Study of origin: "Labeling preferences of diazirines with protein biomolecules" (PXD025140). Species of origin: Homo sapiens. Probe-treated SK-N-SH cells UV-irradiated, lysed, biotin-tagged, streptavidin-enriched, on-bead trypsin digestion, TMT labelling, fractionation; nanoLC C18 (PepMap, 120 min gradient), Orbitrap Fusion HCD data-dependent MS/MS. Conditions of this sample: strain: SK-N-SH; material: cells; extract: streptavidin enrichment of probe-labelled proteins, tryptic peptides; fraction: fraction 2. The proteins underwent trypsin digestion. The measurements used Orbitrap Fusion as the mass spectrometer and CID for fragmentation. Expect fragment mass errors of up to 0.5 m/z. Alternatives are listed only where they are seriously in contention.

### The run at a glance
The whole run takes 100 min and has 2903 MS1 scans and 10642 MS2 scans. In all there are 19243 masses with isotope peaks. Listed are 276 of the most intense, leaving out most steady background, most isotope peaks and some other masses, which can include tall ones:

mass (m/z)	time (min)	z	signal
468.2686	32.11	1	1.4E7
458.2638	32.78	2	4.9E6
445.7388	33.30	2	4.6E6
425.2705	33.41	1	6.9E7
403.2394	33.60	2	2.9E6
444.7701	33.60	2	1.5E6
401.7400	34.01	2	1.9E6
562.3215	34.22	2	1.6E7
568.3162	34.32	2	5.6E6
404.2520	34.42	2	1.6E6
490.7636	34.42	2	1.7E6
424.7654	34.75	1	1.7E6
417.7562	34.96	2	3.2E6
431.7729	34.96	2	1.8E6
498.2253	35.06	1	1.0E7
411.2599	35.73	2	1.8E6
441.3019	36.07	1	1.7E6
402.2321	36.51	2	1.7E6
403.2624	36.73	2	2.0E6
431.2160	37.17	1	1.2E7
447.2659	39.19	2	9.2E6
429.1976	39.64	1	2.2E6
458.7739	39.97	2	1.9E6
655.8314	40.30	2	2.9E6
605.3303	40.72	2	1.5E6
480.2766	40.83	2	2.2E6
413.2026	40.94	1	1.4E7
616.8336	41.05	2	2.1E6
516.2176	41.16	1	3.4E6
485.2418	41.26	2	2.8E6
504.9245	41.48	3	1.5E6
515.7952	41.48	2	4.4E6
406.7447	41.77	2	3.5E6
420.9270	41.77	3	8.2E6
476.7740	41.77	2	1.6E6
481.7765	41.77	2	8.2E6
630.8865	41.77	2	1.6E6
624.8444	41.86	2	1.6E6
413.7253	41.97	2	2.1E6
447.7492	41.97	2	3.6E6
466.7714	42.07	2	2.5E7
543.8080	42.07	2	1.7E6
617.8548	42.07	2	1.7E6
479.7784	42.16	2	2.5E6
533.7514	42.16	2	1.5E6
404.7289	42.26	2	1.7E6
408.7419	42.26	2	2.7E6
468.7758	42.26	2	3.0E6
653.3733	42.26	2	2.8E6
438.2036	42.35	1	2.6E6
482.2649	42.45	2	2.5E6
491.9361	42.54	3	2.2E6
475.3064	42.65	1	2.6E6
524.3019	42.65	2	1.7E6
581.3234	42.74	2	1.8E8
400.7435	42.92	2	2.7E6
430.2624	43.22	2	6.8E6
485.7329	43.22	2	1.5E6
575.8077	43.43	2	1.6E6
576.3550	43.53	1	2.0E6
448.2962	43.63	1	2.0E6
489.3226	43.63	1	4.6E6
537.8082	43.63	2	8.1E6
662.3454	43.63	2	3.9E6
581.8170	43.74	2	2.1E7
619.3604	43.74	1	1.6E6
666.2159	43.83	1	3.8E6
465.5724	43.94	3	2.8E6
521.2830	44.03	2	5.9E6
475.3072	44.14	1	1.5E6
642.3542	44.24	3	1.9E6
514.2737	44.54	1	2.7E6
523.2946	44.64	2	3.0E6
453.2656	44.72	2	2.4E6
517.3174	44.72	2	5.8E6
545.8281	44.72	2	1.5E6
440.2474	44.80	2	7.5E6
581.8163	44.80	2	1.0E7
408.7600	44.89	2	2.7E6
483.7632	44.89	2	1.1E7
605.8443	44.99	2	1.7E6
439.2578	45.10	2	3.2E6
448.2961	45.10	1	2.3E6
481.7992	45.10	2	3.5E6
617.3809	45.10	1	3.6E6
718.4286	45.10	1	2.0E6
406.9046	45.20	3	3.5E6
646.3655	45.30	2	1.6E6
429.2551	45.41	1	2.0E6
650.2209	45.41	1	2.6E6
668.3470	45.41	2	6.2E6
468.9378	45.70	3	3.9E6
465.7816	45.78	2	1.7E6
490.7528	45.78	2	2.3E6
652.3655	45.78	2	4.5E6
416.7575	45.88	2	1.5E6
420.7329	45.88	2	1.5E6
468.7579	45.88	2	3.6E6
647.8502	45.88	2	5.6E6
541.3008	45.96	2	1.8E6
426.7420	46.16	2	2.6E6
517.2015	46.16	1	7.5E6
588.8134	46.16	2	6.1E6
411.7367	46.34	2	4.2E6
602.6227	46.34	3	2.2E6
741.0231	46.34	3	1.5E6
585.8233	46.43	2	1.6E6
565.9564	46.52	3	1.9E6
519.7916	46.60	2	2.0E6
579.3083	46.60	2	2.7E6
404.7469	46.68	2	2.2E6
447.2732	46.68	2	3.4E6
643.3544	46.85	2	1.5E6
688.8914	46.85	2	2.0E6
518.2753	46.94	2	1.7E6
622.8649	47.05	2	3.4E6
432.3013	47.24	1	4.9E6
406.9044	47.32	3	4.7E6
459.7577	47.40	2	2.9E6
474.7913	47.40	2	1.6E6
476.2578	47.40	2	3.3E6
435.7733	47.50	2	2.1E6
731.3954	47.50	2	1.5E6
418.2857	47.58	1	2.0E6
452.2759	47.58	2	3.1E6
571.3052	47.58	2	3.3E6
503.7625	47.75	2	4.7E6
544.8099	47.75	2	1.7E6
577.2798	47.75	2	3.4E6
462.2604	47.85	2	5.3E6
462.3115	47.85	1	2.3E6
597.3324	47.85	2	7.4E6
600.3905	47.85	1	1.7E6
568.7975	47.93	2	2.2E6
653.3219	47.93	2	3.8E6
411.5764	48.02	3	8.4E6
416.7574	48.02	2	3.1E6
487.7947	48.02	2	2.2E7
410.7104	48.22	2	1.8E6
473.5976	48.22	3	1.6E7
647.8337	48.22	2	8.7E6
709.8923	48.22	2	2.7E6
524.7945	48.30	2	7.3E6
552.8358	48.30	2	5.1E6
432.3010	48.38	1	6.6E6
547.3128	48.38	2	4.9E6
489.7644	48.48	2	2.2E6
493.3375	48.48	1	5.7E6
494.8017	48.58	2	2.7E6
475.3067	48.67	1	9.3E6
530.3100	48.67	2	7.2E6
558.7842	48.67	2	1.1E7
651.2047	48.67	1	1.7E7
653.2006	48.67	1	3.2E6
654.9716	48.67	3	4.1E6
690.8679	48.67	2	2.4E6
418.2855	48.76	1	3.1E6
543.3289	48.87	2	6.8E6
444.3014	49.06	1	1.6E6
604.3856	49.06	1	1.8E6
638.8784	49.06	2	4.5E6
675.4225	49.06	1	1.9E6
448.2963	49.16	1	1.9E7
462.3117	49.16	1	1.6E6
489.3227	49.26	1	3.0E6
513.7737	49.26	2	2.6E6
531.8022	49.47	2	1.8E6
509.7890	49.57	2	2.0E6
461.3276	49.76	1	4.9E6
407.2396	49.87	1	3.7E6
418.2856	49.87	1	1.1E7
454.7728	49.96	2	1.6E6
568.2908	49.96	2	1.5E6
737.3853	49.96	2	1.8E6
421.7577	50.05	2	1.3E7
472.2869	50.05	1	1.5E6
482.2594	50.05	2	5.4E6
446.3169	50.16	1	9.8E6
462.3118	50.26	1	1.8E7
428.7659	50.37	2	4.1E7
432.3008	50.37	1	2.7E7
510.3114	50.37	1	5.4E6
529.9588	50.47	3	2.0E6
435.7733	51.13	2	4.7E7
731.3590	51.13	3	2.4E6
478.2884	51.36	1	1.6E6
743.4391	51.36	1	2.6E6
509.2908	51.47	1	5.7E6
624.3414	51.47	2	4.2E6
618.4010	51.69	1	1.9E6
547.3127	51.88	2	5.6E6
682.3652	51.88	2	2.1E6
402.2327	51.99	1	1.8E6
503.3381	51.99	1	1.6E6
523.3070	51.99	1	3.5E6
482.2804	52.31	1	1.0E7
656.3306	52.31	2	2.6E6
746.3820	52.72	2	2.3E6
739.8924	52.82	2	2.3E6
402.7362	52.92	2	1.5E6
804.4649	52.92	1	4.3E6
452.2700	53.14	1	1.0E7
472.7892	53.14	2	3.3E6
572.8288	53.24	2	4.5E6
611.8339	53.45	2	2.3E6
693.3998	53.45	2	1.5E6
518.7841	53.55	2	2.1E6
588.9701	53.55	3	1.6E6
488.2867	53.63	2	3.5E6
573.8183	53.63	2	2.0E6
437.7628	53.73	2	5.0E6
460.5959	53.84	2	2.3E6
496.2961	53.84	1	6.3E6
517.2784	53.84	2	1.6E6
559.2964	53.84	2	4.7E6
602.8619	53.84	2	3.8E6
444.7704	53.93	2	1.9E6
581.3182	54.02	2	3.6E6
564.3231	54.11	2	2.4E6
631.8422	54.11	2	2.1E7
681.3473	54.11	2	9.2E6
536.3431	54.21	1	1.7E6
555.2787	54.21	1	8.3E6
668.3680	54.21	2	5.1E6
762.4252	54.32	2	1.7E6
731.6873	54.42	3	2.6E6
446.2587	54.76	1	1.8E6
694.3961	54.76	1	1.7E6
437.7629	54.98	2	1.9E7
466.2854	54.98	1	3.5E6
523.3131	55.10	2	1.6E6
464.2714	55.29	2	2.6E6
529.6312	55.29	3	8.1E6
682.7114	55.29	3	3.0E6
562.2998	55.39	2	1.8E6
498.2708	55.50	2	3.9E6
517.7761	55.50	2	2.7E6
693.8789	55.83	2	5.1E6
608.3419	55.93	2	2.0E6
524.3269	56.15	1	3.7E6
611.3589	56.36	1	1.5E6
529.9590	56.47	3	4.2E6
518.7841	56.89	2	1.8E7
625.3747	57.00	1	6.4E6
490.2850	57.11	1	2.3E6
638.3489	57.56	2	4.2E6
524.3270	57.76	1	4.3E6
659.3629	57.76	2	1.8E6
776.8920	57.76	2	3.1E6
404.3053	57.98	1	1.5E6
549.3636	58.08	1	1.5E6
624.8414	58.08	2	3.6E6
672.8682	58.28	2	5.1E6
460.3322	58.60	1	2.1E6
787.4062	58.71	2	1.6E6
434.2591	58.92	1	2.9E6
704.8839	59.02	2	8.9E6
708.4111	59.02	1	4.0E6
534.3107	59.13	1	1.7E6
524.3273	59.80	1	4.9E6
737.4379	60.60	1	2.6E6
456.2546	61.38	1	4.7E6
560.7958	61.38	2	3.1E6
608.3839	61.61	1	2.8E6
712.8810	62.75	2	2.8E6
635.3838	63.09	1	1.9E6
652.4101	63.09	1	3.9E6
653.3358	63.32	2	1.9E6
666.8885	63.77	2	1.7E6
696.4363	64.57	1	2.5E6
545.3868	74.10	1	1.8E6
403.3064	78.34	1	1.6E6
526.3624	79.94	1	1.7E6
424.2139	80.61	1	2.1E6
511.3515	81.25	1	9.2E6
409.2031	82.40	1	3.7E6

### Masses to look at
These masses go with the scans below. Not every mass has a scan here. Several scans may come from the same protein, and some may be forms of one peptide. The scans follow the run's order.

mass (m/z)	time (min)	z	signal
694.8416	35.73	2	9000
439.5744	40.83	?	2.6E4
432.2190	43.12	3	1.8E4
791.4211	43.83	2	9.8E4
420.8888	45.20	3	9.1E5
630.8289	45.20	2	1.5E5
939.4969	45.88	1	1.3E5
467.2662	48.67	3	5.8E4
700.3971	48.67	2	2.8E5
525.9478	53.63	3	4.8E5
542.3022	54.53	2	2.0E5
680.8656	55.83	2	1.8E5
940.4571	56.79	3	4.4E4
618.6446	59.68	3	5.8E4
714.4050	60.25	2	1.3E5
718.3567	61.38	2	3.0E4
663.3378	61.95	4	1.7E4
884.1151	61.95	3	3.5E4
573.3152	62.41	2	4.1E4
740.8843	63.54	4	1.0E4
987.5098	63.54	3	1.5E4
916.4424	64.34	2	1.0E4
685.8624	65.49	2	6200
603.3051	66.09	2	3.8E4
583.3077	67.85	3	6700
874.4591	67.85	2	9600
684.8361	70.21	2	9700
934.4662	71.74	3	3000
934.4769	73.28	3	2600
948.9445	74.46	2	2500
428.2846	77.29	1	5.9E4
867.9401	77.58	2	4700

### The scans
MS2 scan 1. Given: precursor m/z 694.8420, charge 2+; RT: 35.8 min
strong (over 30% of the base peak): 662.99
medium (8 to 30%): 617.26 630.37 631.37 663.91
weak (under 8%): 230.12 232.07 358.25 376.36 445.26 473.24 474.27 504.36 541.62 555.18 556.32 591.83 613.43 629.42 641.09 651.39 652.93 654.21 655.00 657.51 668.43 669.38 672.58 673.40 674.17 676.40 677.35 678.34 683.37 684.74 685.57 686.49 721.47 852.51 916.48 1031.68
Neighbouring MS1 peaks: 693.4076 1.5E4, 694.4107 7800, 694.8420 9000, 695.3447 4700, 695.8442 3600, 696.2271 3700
Peptide matches:
- (+229.16)-QDM(+15.99)TPGGGPGAR 45%
- (+229.16)-QSEEHNM(+15.99)LR 5%
- another sequence or form 50%
More than one sequence is compatible with the scan.
Protein: Low-density lipoprotein receptor-related protein 10 (LRP10, Q7Z4F1), if the peptide is right
Fragment annotation under the best match:
mz,ion
473.24,b2
474.27,b2 iso1
668.43,y8
669.38,y8 iso1
916.48,y10

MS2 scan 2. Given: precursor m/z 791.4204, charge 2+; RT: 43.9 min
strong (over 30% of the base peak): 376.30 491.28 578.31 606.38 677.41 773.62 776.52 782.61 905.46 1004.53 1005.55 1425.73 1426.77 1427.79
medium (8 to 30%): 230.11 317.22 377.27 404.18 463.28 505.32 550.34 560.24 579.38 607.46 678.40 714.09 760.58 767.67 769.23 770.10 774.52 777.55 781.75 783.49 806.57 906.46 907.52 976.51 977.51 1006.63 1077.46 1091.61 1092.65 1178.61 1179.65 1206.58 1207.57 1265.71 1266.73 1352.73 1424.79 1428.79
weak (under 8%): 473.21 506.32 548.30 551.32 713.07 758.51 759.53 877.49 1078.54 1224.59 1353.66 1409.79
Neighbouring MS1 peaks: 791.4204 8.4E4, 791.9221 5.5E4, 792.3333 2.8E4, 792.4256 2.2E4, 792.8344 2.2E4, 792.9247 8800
Peptide matches:
- (+229.16)-SSSSPTEATEK(+229.16) 99%
Protein: C-type mannose receptor 2 (MRC2, Q9UBG0)
Fragment annotation:
mz,ion
317.22,b1
376.30,y1 or a2
404.18,b2
463.28,a3
473.21,b3-H2O
491.28,b3
505.32,y2
506.32,y2 iso1
550.34,a4
560.24,b4-H2O
578.31,b4
579.38,b4 iso1
606.38,y3
607.46,y3 iso1
677.41,y4
678.40,y4 iso1
758.51,b6-H2O
776.52,b6
777.55,b6 iso1
782.61,parent-H2O++
806.57,y5
877.49,a7
905.46,b7
906.46,b7 iso1
907.52,y6
976.51,b8
977.51,b8 iso1
1004.53,y7
1005.55,y7 iso1
1077.46,b9
1078.54,b9 iso1
1091.61,y8
1092.65,y8 iso1
1178.61,y9
1179.65,y9 iso1
1206.58,b10
1207.57,b10 iso1
1265.71,y10
1266.73,y10 iso1

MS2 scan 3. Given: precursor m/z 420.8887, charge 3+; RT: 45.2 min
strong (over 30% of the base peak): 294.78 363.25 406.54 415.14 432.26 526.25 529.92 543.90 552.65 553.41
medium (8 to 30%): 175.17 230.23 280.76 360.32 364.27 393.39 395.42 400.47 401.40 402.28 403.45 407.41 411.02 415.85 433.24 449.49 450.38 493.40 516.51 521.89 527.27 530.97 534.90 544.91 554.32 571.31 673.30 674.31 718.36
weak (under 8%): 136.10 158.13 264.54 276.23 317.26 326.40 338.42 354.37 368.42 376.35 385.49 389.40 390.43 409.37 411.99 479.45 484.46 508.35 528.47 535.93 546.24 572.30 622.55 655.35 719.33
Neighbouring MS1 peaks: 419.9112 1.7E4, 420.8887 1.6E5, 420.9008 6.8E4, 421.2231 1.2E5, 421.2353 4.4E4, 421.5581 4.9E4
Peptide matches:
- (+229.16)-SDRFYSTR 99%
Protein: Lysosomal-associated transmembrane protein 4A (LAPTM4A, Q15012)
Fragment annotation:
mz,ion
136.10,imm. Y
158.13,y1-NH3
175.17,y1
276.23,y2
294.78,b3++
317.26,b1
363.25,y3
364.27,y3 iso1
368.42,b4++
432.26,b2
433.24,b2 iso1
493.40,b6++
526.25,y4
527.27,y4 iso1
534.90,b7-H2O++
543.90,b7++
571.31,b3-NH3
572.30,b3-NH3 iso1
655.35,y5-H2O
673.30,y5
674.31,y5 iso1

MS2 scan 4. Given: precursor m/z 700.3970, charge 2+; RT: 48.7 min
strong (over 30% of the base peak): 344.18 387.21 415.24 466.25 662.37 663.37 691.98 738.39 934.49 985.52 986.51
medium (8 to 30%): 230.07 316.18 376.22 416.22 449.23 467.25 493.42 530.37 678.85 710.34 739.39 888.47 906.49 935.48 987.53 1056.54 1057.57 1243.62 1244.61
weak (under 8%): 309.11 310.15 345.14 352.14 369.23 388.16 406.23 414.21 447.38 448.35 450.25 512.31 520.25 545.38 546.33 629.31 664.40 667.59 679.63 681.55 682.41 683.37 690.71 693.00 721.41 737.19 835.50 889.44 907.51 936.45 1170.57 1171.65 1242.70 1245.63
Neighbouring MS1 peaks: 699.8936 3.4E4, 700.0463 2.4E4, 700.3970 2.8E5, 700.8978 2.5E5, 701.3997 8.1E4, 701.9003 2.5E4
Peptide matches:
- (+229.16)-NAPPEPVPPPR 99%
Protein: Neurosecretory protein VGF (VGF, O15240)
Fragment annotation:
mz,ion
316.18,a1
344.18,b1
352.14,y3-NH3
369.23,y3
387.21,a2
415.24,b2
416.22,b2 iso1
449.23,y4-NH3
450.25,y4-NH3 iso1
466.25,y4
467.25,y4 iso1
493.42,y9++
512.31,b3
662.37,y6
663.37,y6 iso1
710.34,a5
721.41,b5-NH3
738.39,b5
739.39,b5 iso1
835.50,b6
888.47,y8
889.44,y8 iso1
906.49,a7
934.49,b7
935.48,b7 iso1
985.52,y9
986.51,y9 iso1
1056.54,y10
1057.57,y10 iso1

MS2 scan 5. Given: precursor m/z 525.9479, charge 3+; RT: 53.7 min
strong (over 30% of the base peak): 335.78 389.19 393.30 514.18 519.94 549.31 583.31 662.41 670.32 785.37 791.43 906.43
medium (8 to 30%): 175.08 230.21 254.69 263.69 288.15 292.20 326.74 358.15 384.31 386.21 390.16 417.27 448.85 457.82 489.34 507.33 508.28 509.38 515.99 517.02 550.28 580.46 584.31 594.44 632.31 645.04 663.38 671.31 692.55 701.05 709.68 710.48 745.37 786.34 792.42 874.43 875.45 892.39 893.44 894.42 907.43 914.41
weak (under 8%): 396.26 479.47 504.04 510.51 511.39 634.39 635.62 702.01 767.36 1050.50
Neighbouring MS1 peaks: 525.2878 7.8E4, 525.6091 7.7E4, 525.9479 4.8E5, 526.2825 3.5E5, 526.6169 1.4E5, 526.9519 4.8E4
Peptide matches:
- (+229.16)-GVYLEDSGHTLR 99%
Protein: Peroxiredoxin-4 (PRDX4, Q13162)
Fragment annotation:
mz,ion
175.08,y1
263.69,y4++
288.15,y2
292.20,y5++
335.78,y6++
358.15,a2
384.31,y7-H2O++
386.21,b2
389.19,y3
390.16,y3 iso1
393.30,y7++
396.26,b5++
448.85,y8-H2O++
457.82,y8++
508.28,y4-H2O
509.38,y4-H2O iso1
514.18,y9++
519.94,parent-H2O+++
549.31,b3
550.28,b3 iso1
583.31,y5
584.31,y5 iso1
594.44,b9++
634.39,a4
662.41,b4
663.38,b4 iso1
670.32,y6
671.31,y6 iso1
692.55,b11-H2O++
767.36,y7-H2O
785.37,y7
786.34,y7 iso1
791.43,b5
792.42,b5 iso1
906.43,b6
907.43,b6 iso1
914.41,y8
1050.50,b8

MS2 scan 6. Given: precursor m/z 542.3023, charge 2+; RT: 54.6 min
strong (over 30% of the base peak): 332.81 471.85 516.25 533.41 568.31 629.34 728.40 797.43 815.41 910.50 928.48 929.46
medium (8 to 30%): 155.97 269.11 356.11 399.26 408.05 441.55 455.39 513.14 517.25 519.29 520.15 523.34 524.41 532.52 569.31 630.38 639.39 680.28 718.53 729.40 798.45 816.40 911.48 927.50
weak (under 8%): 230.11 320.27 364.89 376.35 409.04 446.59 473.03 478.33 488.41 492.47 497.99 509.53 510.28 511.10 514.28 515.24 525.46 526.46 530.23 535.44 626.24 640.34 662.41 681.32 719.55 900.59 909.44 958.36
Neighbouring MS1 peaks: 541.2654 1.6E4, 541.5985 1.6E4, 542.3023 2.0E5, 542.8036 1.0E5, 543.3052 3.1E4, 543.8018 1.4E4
Peptide matches:
- (+229.16)-GGGDLVSIH 99%
Protein: C-type mannose receptor 2 (MRC2, Q9UBG0)
Fragment annotation:
mz,ion
155.97,y1
269.11,y2
356.11,y3
399.26,y8++
516.25,b4
517.25,b4 iso1
533.41,parent-H2O++
568.31,y5
569.31,y5 iso1
629.34,b5
630.38,b5 iso1
728.40,b6
729.40,b6 iso1
797.43,y8
798.45,y8 iso1
815.41,b7
816.40,b7 iso1
900.59,a8
910.50,b8-H2O
911.48,b8-H2O iso1
928.48,b8
929.46,b8 iso1

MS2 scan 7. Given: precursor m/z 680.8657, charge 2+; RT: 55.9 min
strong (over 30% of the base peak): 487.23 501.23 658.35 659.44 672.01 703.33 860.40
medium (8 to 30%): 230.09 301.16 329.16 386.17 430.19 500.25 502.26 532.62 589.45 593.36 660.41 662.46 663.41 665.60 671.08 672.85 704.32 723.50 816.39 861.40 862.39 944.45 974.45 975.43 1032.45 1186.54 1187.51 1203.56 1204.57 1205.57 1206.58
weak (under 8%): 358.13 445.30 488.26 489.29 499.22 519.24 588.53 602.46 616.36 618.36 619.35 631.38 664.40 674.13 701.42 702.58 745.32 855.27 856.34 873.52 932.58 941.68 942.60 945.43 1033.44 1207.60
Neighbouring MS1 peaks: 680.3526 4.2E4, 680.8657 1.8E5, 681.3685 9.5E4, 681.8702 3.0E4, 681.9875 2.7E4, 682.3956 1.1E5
Peptide matches:
- (+229.16)-VGDSDLQLER 99%
Protein: Tubulin beta-3 chain (TUBB3, Q13509)
Fragment annotation:
mz,ion
301.16,a1
329.16,b1
358.13,a2
386.17,b2
501.23,b3
502.26,b3 iso1
658.35,y5
659.44,y5 iso1
672.01,parent-H2O++
703.33,b5
704.32,b5 iso1
816.39,b6
860.40,y7
861.40,y7 iso1
944.45,b7
945.43,b7 iso1
975.43,y8
1032.45,y9
1033.44,y9 iso1
1186.54,b9
1187.51,b9 iso1

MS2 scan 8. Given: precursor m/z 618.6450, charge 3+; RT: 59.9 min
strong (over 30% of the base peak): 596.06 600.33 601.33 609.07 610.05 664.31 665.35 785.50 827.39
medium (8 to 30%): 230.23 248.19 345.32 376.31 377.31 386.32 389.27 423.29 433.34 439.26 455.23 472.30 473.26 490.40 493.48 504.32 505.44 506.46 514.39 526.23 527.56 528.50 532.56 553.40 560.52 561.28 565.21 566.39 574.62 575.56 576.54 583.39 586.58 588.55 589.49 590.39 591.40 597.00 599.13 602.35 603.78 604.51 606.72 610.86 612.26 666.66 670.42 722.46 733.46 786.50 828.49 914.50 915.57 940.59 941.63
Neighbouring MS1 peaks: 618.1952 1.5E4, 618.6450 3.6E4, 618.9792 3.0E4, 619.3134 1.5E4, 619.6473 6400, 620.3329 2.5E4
Against scan 5, the neutral mass is about 278.09 Da heavier. Recurring here: scan 5's y3, y5, y6, y7, y8 and y9++. Moved by the same mass, divided by the ion's charge: that scan's b2 to 664.31 (b4 here), b3 to 827.39 (b5 here), b4 to 940.59 (b6 here), b9++ to 733.46 (b11++ here).
Peptide matches:
- (+229.16)-DYGVYLEDSGHTLR 99%
Protein: Peroxiredoxin-4 (PRDX4, Q13162)
Fragment annotation:
mz,ion
345.32,b1
389.27,y3
490.40,b2-H2O
514.39,y9++
526.23,y4
565.21,b3
583.39,y5
596.06,y10++
664.31,b4
665.35,b4 iso1
670.42,y6
733.46,b11++
785.50,y7
827.39,b5
828.49,b5 iso1
914.50,y8
915.57,y8 iso1
940.59,b6

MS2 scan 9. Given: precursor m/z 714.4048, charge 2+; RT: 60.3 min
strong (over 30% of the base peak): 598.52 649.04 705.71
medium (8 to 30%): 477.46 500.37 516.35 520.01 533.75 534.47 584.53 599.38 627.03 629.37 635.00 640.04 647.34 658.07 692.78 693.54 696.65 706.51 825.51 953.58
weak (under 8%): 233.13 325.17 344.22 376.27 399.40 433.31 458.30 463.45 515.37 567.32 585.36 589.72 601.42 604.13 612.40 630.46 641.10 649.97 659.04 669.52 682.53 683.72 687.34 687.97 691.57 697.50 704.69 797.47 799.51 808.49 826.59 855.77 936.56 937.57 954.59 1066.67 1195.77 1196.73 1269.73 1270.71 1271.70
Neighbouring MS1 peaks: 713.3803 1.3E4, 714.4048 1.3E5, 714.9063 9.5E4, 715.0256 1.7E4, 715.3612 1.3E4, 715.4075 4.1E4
Peptide matches:
- (+229.16)-NREPVQLETL 99%
Protein: Small nuclear ribonucleoprotein Sm D1 (SNRPD1, P62314)
Fragment annotation:
mz,ion
233.13,y2
477.46,b6++
500.37,b2
533.75,b7++ or y9-H2O++
598.52,b8++
601.42,a3
612.40,b3-NH3
629.37,b3
630.46,b3 iso1
649.04,b9++
705.71,parent-H2O++
797.47,a5
799.51,y7
808.49,b5-NH3
825.51,b5
826.59,b5 iso1
936.56,b6-NH3
937.57,b6-NH3 iso1
953.58,b6
954.59,b6 iso1
1195.77,b8
1196.73,b8 iso1

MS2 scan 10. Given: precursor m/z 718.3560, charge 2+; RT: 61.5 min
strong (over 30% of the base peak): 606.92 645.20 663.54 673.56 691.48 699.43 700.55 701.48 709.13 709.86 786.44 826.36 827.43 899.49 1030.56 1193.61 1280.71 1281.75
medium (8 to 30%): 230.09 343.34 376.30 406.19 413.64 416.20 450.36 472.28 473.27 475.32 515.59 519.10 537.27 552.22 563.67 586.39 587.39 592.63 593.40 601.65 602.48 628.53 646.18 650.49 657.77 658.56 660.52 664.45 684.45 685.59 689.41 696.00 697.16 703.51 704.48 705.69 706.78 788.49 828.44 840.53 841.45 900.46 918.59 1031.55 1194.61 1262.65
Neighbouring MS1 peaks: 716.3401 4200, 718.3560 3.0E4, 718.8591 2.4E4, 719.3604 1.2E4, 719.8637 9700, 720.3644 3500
Peptide matches:
- (+229.16)-ADQELLMYSH 99%
Protein: Guanine nucleotide-binding protein G(I)/G(S)/G(T) subunit beta-2 (GNB2, P62879)
Fragment annotation:
mz,ion
406.19,y3
416.20,b2
537.27,y4
709.13,parent-H2O++
786.44,b5
899.49,b6
900.46,b6 iso1
1030.56,b7
1031.55,b7 iso1
1193.61,b8
1194.61,b8 iso1
1262.65,b9-H2O
1280.71,b9
1281.75,b9 iso1

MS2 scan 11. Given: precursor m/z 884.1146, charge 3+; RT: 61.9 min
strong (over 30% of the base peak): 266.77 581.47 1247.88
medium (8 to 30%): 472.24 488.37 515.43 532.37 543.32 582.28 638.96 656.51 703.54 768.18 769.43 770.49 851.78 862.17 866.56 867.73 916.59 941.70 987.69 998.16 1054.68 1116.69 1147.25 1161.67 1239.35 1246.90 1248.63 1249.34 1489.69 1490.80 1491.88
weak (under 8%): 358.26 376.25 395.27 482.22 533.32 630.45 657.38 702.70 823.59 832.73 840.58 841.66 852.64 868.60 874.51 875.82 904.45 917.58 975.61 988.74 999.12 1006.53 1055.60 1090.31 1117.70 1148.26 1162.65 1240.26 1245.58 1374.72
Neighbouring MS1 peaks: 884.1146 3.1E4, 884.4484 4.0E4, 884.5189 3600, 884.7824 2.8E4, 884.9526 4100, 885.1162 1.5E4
Peptide matches:
- (+229.16)-QNALLFAEEEDGEAGAEDK(+229.16)R 99%
Protein: Neurosecretory protein VGF (VGF, O15240)
Fragment annotation:
mz,ion
266.77,y2++
358.26,b1
472.24,b2
488.37,y7++
515.43,y2-NH3 or a3
532.37,y2
533.32,y2 iso1
543.32,b3
581.47,y9++
638.96,y10++
656.51,b4
657.38,b4 iso1
703.54,y11++
768.18,y12++
769.43,b5
770.49,b5 iso1
823.59,y13-H2O++
904.45,y6
916.59,b6
917.58,b6 iso1
941.70,y15++
975.61,y7
987.69,b7
988.74,b7 iso1
998.16,y16++
1054.68,y17++
1090.31,y18++
1116.69,b8
1117.70,b8 iso1
1147.25,y19++
1161.67,y9
1162.65,y9 iso1
1245.58,b9
1374.72,b10
1489.69,b11
1490.80,b11 iso1

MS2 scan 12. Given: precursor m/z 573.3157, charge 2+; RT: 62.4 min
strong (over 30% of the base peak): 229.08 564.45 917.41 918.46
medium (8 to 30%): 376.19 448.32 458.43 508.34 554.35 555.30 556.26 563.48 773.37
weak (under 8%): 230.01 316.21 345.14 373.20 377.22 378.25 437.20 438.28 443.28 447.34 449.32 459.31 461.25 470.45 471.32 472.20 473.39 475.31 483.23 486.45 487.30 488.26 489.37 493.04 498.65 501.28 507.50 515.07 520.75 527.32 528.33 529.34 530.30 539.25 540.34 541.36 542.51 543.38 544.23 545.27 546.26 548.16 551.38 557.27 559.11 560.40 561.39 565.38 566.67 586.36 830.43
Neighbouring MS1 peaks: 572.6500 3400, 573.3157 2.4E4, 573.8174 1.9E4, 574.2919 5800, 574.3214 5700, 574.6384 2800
Peptide matches:
- (+229.16)-TVEDVGSPL 95%
Protein: Integrin alpha-3 (ITGA3, P26006)
Fragment annotation:
mz,ion
229.08,y2
316.21,y3
373.20,y4
472.20,y5
564.45,parent-H2O++
773.37,b5
830.43,b6
917.41,b7
918.46,b7 iso1

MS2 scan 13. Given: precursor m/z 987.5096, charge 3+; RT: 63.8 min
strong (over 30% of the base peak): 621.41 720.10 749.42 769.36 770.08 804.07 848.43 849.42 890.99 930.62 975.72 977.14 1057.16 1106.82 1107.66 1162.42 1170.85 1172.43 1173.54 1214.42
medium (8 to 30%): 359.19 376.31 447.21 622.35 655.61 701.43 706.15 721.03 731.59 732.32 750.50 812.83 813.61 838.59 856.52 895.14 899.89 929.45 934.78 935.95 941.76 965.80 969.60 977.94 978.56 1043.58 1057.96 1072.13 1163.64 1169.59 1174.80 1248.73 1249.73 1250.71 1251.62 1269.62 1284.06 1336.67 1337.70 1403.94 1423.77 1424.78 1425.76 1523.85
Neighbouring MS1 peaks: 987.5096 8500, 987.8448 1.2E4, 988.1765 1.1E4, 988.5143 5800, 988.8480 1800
Peptide matches:
- (+229.16)-ETQITQIEHEVSSSGQEVQSSAK(+229.16) 99%
Protein: Keratin, type I cytoskeletal 9 (KRT9, P35527) (or a close relative), a common contaminant
Fragment annotation:
mz,ion
359.19,b1
376.31,y1
447.21,y2
621.41,y4
622.35,y4 iso1
655.61,b9++
701.43,b4
720.10,b10++
732.32,y5-NH3
749.42,y5
750.50,y5 iso1
769.36,b11++
804.07,b12-H2O++
812.83,b12++
848.43,y6
856.52,b13++
890.99,b14-H2O++
895.14,y15++
899.89,b14++
930.62,b6
1043.58,b7
1057.16,b17++
1106.82,b18++
1162.42,y9
1170.85,b19++
1172.43,b8
1173.54,b8 iso1
1214.42,b20++
1248.73,b21-H2O++
1249.73,y10
1250.71,y10 iso1
1336.67,y11
1337.70,y11 iso1
1423.77,y12
1424.78,y12 iso1

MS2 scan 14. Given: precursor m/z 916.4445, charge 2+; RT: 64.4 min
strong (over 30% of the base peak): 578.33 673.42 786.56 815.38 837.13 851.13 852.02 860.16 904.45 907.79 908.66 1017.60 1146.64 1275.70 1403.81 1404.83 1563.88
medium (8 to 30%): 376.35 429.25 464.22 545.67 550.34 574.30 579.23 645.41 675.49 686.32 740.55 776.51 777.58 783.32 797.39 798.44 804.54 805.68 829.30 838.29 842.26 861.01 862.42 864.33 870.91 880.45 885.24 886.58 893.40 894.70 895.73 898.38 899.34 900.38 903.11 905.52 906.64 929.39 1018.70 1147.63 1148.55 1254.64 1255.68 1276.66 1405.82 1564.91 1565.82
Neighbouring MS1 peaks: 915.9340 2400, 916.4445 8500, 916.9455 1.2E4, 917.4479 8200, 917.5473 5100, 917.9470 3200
Peptide matches:
- (+229.16)-SFNPTQLEEQC(+57.02)HI 99%
Protein: Beta-lactoglobulin (LGB, P02754, Bos taurus), a common contaminant
Fragment annotation:
mz,ion
429.25,y3
464.22,b2
550.34,a3
578.33,b3
579.23,b3 iso1
675.49,b4
686.32,y5
776.51,b5
797.39,y6-H2O
815.38,y6
851.13,b12++
886.58,b6-H2O
904.45,b6
905.52,b6 iso1
907.79,parent-H2O++
1017.60,b7
1018.70,b7 iso1
1146.64,b8
1147.63,b8 iso1
1254.64,y10
1255.68,y10 iso1
1275.70,b9
1276.66,b9 iso1
1403.81,b10
1404.83,b10 iso1
1563.88,b11
1564.91,b11 iso1

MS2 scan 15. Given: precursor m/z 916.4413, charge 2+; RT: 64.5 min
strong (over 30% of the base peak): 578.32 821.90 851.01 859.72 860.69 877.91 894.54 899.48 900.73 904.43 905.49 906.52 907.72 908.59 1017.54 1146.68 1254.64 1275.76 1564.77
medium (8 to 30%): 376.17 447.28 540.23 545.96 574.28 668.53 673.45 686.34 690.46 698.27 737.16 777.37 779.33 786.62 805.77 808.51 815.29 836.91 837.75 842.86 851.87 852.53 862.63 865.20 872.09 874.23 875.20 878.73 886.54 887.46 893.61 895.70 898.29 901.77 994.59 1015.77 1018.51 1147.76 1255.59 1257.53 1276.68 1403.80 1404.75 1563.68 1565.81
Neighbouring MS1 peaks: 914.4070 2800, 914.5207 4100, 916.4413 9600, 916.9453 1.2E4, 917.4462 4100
The same precursor as scan 14 and at about the same time. Shared peaks include that scan's b8, b9, b10, b11, b12++, y5, y6 and y10.
Peptide matches:
- (+229.16)-SFNPTQLEEQC(+57.02)HI 99%
Protein: Beta-lactoglobulin (LGB, P02754, Bos taurus), a common contaminant
Fragment annotation:
mz,ion
447.28,b2-NH3
540.23,y4-NH3
578.32,b3
686.34,y5
815.29,y6
851.01,b12++
886.54,b6-H2O
887.46,b6-NH3
904.43,b6
905.49,b6 iso1
907.72,parent-H2O++
1017.54,b7
1018.51,b7 iso1
1146.68,b8
1147.76,b8 iso1
1254.64,y10
1255.59,y10 iso1
1275.76,b9
1276.68,b9 iso1
1403.80,b10
1404.75,b10 iso1
1563.68,b11
1564.77,b11 iso1

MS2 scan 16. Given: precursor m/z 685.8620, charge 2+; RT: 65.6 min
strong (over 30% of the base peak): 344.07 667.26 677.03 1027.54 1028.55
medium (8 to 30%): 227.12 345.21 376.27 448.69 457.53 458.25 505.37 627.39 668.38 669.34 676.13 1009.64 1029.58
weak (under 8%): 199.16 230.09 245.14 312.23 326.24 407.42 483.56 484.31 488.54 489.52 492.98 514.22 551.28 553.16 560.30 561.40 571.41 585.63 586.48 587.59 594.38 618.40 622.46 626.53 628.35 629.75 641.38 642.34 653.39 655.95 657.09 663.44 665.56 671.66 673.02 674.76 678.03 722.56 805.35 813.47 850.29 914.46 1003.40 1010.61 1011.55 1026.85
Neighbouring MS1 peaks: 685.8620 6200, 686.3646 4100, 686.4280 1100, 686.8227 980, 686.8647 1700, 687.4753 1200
Peptide matches: not identified

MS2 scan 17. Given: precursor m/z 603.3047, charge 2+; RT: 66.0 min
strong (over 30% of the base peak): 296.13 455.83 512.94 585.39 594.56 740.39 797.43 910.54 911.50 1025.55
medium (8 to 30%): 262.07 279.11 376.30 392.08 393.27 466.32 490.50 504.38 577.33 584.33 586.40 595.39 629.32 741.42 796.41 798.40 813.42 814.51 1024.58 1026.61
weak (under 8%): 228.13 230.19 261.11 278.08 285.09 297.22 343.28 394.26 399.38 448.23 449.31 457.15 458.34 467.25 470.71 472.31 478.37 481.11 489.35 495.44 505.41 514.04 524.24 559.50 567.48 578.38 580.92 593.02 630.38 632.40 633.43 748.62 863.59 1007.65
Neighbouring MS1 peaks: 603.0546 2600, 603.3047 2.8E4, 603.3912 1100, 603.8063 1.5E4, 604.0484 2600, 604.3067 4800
Peptide matches:
- (+229.16)-YPSYGLNY 99%
Protein: Kappa-casein (CSN3, P02668, Bos taurus), a common contaminant
Fragment annotation:
mz,ion
278.08,y2-H2O
279.11,y2-NH3
296.13,y2
393.27,b1
394.26,b1 iso1
448.23,y4-H2O
449.31,y4-NH3
466.32,y4
467.25,y4 iso1
472.31,b2-H2O
490.50,b2
577.33,b3
578.38,b3 iso1
594.56,parent-H2O++
629.32,y5
630.38,y5 iso1
740.39,b4
741.42,b4 iso1
796.41,y7-NH3
797.43,b5
798.40,b5 iso1
813.42,y7
910.54,b6
911.50,b6 iso1
1024.58,b7

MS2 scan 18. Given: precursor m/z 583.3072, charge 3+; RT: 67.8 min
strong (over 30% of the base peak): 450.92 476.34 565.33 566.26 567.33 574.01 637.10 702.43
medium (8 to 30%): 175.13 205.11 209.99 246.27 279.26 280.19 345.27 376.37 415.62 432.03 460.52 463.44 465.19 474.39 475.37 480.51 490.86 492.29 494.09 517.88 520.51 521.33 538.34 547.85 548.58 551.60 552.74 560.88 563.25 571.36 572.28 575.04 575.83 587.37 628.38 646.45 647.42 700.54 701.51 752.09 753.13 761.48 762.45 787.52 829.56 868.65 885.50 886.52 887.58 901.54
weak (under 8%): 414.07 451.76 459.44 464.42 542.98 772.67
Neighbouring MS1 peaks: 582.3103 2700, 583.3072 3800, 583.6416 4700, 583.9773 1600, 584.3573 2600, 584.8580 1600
Peptide matches:
- (+229.16)-DEILEASDGIMVAR 99%
Protein: Pyruvate kinase PKM (PKM, P14618)
Fragment annotation:
mz,ion
175.13,y1
246.27,y2
345.27,y3 or b1
450.92,b6++
459.44,y4-NH3
460.52,y9++
474.39,b2
476.34,y4
542.98,b8-H2O++
571.36,b9-H2O++ or y5-H2O
587.37,b3
637.10,b10++
646.45,y6
647.42,y6 iso1
700.54,b4
701.51,b4 iso1
702.43,y13++ or b11++
752.09,b12++
761.48,y7
787.52,b13++
829.56,b5

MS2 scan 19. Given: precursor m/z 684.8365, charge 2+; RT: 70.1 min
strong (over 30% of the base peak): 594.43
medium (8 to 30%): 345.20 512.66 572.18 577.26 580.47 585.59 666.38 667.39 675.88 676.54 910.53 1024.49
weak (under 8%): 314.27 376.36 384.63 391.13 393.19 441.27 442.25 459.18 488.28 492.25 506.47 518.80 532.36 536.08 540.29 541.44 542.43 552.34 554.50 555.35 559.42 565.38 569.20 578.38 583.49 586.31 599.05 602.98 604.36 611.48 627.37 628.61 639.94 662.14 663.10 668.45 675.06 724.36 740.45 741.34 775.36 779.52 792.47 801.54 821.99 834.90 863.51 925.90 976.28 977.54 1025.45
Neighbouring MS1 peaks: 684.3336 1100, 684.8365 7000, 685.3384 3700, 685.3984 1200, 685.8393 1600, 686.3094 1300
Relative to scan 17, this peptide measures about 163.06 Da heavier. Shared peaks include that scan's b1, b3, b4, b6 and b7. Moved by the same mass: that scan's y2 to 459.18 (y3 here).
Peptide matches:
- (+229.16)-YPSYGLNYY 99%
Protein: Kappa-casein (CSN3, P02668, Bos taurus), a common contaminant
Fragment annotation:
mz,ion
345.20,y2
393.19,b1
459.18,y3
559.42,b3-H2O
572.18,y4
577.26,b3
578.38,b3 iso1
675.88,parent-H2O++
740.45,b4
910.53,b6
1024.49,b7
1025.45,b7 iso1

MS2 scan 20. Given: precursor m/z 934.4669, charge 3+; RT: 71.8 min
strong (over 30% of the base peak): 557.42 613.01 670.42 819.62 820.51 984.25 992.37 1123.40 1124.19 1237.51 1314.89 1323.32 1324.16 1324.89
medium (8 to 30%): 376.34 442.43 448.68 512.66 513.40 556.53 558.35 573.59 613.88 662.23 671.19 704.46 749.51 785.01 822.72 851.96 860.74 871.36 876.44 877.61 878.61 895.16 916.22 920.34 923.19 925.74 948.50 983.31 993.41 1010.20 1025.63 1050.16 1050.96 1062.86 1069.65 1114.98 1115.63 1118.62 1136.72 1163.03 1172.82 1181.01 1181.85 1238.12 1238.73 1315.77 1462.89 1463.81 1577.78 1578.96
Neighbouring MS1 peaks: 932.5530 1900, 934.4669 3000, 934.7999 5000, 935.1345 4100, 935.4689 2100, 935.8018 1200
Peptide matches:
- (+229.16)-VIDFDENTALDDAEEESFRK(+229.16) 99%
Protein: Reticulocalbin-2 (RCN2, Q14257)
Fragment annotation:
mz,ion
376.34,y1
442.43,b2
557.42,b3
558.35,b3 iso1
613.01,y8++ or y14-H2O+++
670.42,y9++
704.46,b4
749.51,y4-NH3 or y17+++
819.62,b5
820.51,b5 iso1
877.61,y5-H2O
878.61,y5-H2O iso1
948.50,b6
992.37,y15++
1123.40,y17++
1136.72,y7-NH3
1181.01,y18++
1237.51,y19++
1462.89,b11
1463.81,b11 iso1
1577.78,b12
1578.96,b12 iso1

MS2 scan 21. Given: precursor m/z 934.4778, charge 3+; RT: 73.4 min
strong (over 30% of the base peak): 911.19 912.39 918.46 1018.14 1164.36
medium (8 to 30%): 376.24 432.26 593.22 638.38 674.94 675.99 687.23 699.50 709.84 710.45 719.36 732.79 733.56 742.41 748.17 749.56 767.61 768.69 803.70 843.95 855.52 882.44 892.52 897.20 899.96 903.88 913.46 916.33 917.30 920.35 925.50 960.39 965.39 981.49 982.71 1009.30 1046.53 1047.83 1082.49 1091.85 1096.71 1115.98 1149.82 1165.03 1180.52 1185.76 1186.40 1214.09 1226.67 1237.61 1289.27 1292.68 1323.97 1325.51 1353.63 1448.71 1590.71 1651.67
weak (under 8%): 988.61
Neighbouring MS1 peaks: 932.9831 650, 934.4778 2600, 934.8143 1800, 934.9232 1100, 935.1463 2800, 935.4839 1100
Peptide matches:
- (+229.16)-SDYDREALLGVQEDVDEYVK(+229.16) 99%
Protein: Reticulocalbin-2 (RCN2, Q14257)
Fragment annotation:
mz,ion
376.24,y1
432.26,b2
638.38,y3
710.45,b4
767.61,y4
768.69,y4 iso1
882.44,y5
903.88,y14++
911.19,b14++
960.39,b15++
981.49,y6
1018.14,b16++
1046.53,y16++
1082.49,b17++
1096.71,y7
1164.36,b18++
1185.76,y18++
1292.68,b9
1353.63,y9
1448.71,b11

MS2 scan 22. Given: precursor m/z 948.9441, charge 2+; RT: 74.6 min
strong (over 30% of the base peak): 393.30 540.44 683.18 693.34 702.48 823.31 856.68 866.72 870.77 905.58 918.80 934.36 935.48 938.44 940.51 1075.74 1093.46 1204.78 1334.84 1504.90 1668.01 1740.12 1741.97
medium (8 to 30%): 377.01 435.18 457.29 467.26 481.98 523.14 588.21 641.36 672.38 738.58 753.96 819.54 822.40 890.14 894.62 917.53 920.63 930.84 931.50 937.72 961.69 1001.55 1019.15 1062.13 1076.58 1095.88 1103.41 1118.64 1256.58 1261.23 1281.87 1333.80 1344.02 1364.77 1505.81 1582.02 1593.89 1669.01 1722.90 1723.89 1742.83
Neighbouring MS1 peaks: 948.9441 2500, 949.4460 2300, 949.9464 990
Peptide matches:
- (+229.16)-YFTYSALEEEMER 99%
Protein: Heme oxygenase 2 (HMOX2, P30519)
Fragment annotation:
mz,ion
393.30,b1
435.18,y3
540.44,b2
641.36,b3
693.34,y5
822.40,y6
917.53,y7-H2O
935.48,y7
1075.74,b7
1076.58,b7 iso1
1093.46,y9
1204.78,b8
1256.58,y10
1333.80,b9
1504.90,y12
1505.81,y12 iso1
1593.89,b11
1722.90,b12
1723.89,b12 iso1

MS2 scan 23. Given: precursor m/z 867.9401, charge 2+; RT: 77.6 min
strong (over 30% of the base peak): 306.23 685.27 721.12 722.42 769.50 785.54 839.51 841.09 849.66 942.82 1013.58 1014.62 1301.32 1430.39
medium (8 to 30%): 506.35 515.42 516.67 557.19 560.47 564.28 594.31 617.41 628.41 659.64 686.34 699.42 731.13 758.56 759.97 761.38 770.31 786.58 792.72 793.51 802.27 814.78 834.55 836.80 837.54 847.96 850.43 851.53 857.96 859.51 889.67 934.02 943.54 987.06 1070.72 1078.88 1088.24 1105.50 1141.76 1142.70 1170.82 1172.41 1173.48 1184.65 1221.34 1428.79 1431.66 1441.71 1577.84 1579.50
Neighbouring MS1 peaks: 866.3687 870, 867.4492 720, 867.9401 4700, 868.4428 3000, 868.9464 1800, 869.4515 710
Peptide matches:
- (+229.16)-EGAAEALAAGADIAEF 75%
- another sequence or form 25%
Protein: UDP-glucose:glycoprotein glucosyltransferase 1 (UGGT1, Q9NYU2), if the peptide is right
Fragment annotation:
mz,ion
594.31,y5
722.42,y7
758.56,b6
793.51,y8
942.82,b8
1013.58,b9
1014.62,b9 iso1
1070.72,b10
1141.76,b11

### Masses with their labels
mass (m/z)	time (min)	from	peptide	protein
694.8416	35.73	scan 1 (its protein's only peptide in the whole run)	(+229.16)-QDM(+15.99)TPGGGPGAR (only a guess)	LRP10, if the peptide is right (rests on one peptide)
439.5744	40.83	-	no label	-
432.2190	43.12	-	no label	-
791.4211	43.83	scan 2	(+229.16)-SSSSPTEATEK(+229.16)	MRC2
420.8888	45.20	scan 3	(+229.16)-SDRFYSTR	LAPTM4A
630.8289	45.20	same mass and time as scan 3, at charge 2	(+229.16)-SDRFYSTR	LAPTM4A
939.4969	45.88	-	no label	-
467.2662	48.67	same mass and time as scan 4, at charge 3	(+229.16)-NAPPEPVPPPR	VGF
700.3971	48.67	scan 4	(+229.16)-NAPPEPVPPPR	VGF
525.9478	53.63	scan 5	(+229.16)-GVYLEDSGHTLR	PRDX4
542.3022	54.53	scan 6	(+229.16)-GGGDLVSIH	MRC2
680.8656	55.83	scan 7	(+229.16)-VGDSDLQLER	TUBB3
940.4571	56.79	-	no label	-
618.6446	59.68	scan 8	(+229.16)-DYGVYLEDSGHTLR	PRDX4
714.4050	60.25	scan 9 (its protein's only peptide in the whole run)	(+229.16)-NREPVQLETL	SNRPD1 (rests on one peptide)
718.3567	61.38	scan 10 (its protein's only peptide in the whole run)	(+229.16)-ADQELLMYSH	GNB2 (rests on one peptide)
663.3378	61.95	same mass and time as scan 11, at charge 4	(+229.16)-QNALLFAEEEDGEAGAEDK(+229.16)R	VGF
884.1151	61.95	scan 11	(+229.16)-QNALLFAEEEDGEAGAEDK(+229.16)R	VGF
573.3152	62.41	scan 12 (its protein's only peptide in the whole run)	(+229.16)-TVEDVGSPL	ITGA3 (rests on one peptide)
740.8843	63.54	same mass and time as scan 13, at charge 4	(+229.16)-ETQITQIEHEVSSSGQEVQSSAK(+229.16)	KRT9 (or a close relative), a contaminant
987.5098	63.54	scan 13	(+229.16)-ETQITQIEHEVSSSGQEVQSSAK(+229.16)	KRT9 (or a close relative), a contaminant
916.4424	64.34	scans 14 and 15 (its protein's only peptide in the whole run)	(+229.16)-SFNPTQLEEQC(+57.02)HI	LGB of Bos taurus, a contaminant (rests on one peptide)
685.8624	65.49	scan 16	no label	-
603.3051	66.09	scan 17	(+229.16)-YPSYGLNY	CSN3 of Bos taurus, a contaminant
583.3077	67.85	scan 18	(+229.16)-DEILEASDGIMVAR	PKM
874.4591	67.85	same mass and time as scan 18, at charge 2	(+229.16)-DEILEASDGIMVAR	PKM
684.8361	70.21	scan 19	(+229.16)-YPSYGLNYY	CSN3 of Bos taurus, a contaminant
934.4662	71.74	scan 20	(+229.16)-VIDFDENTALDDAEEESFRK(+229.16)	RCN2
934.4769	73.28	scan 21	(+229.16)-SDYDREALLGVQEDVDEYVK(+229.16)	RCN2
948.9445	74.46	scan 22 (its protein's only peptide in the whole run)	(+229.16)-YFTYSALEEEMER	HMOX2 (rests on one peptide)
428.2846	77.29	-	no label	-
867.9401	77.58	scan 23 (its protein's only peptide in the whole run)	(+229.16)-EGAAEALAAGADIAEF (uncertain)	UGGT1, if the peptide is right (rests on one peptide)

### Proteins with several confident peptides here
- Scans 2 and 6: 2 peptides of C-type mannose receptor 2 (MRC2, Q9UBG0). These scans cover residues 413-421 and 1455-1465 of its 1479 residues.
- Scans 4 and 11: 2 peptides of Neurosecretory protein VGF (VGF, O15240). These scans cover residues 400-419 and 485-495 of its 615 residues.
- Scans 5 and 8: 2 peptides of Peroxiredoxin-4 (PRDX4, Q13162). These scans cover residues 187-200 of its 271 residues.
- Scans 17 and 19: 2 peptides of Kappa-casein (CSN3, P02668, Bos taurus), a common contaminant. These scans cover residues 56-64 of its 190 residues.
- Scans 20 and 21: 2 peptides of Reticulocalbin-2 (RCN2, Q14257). These scans cover residues 37-56 and 130-149 of its 317 residues.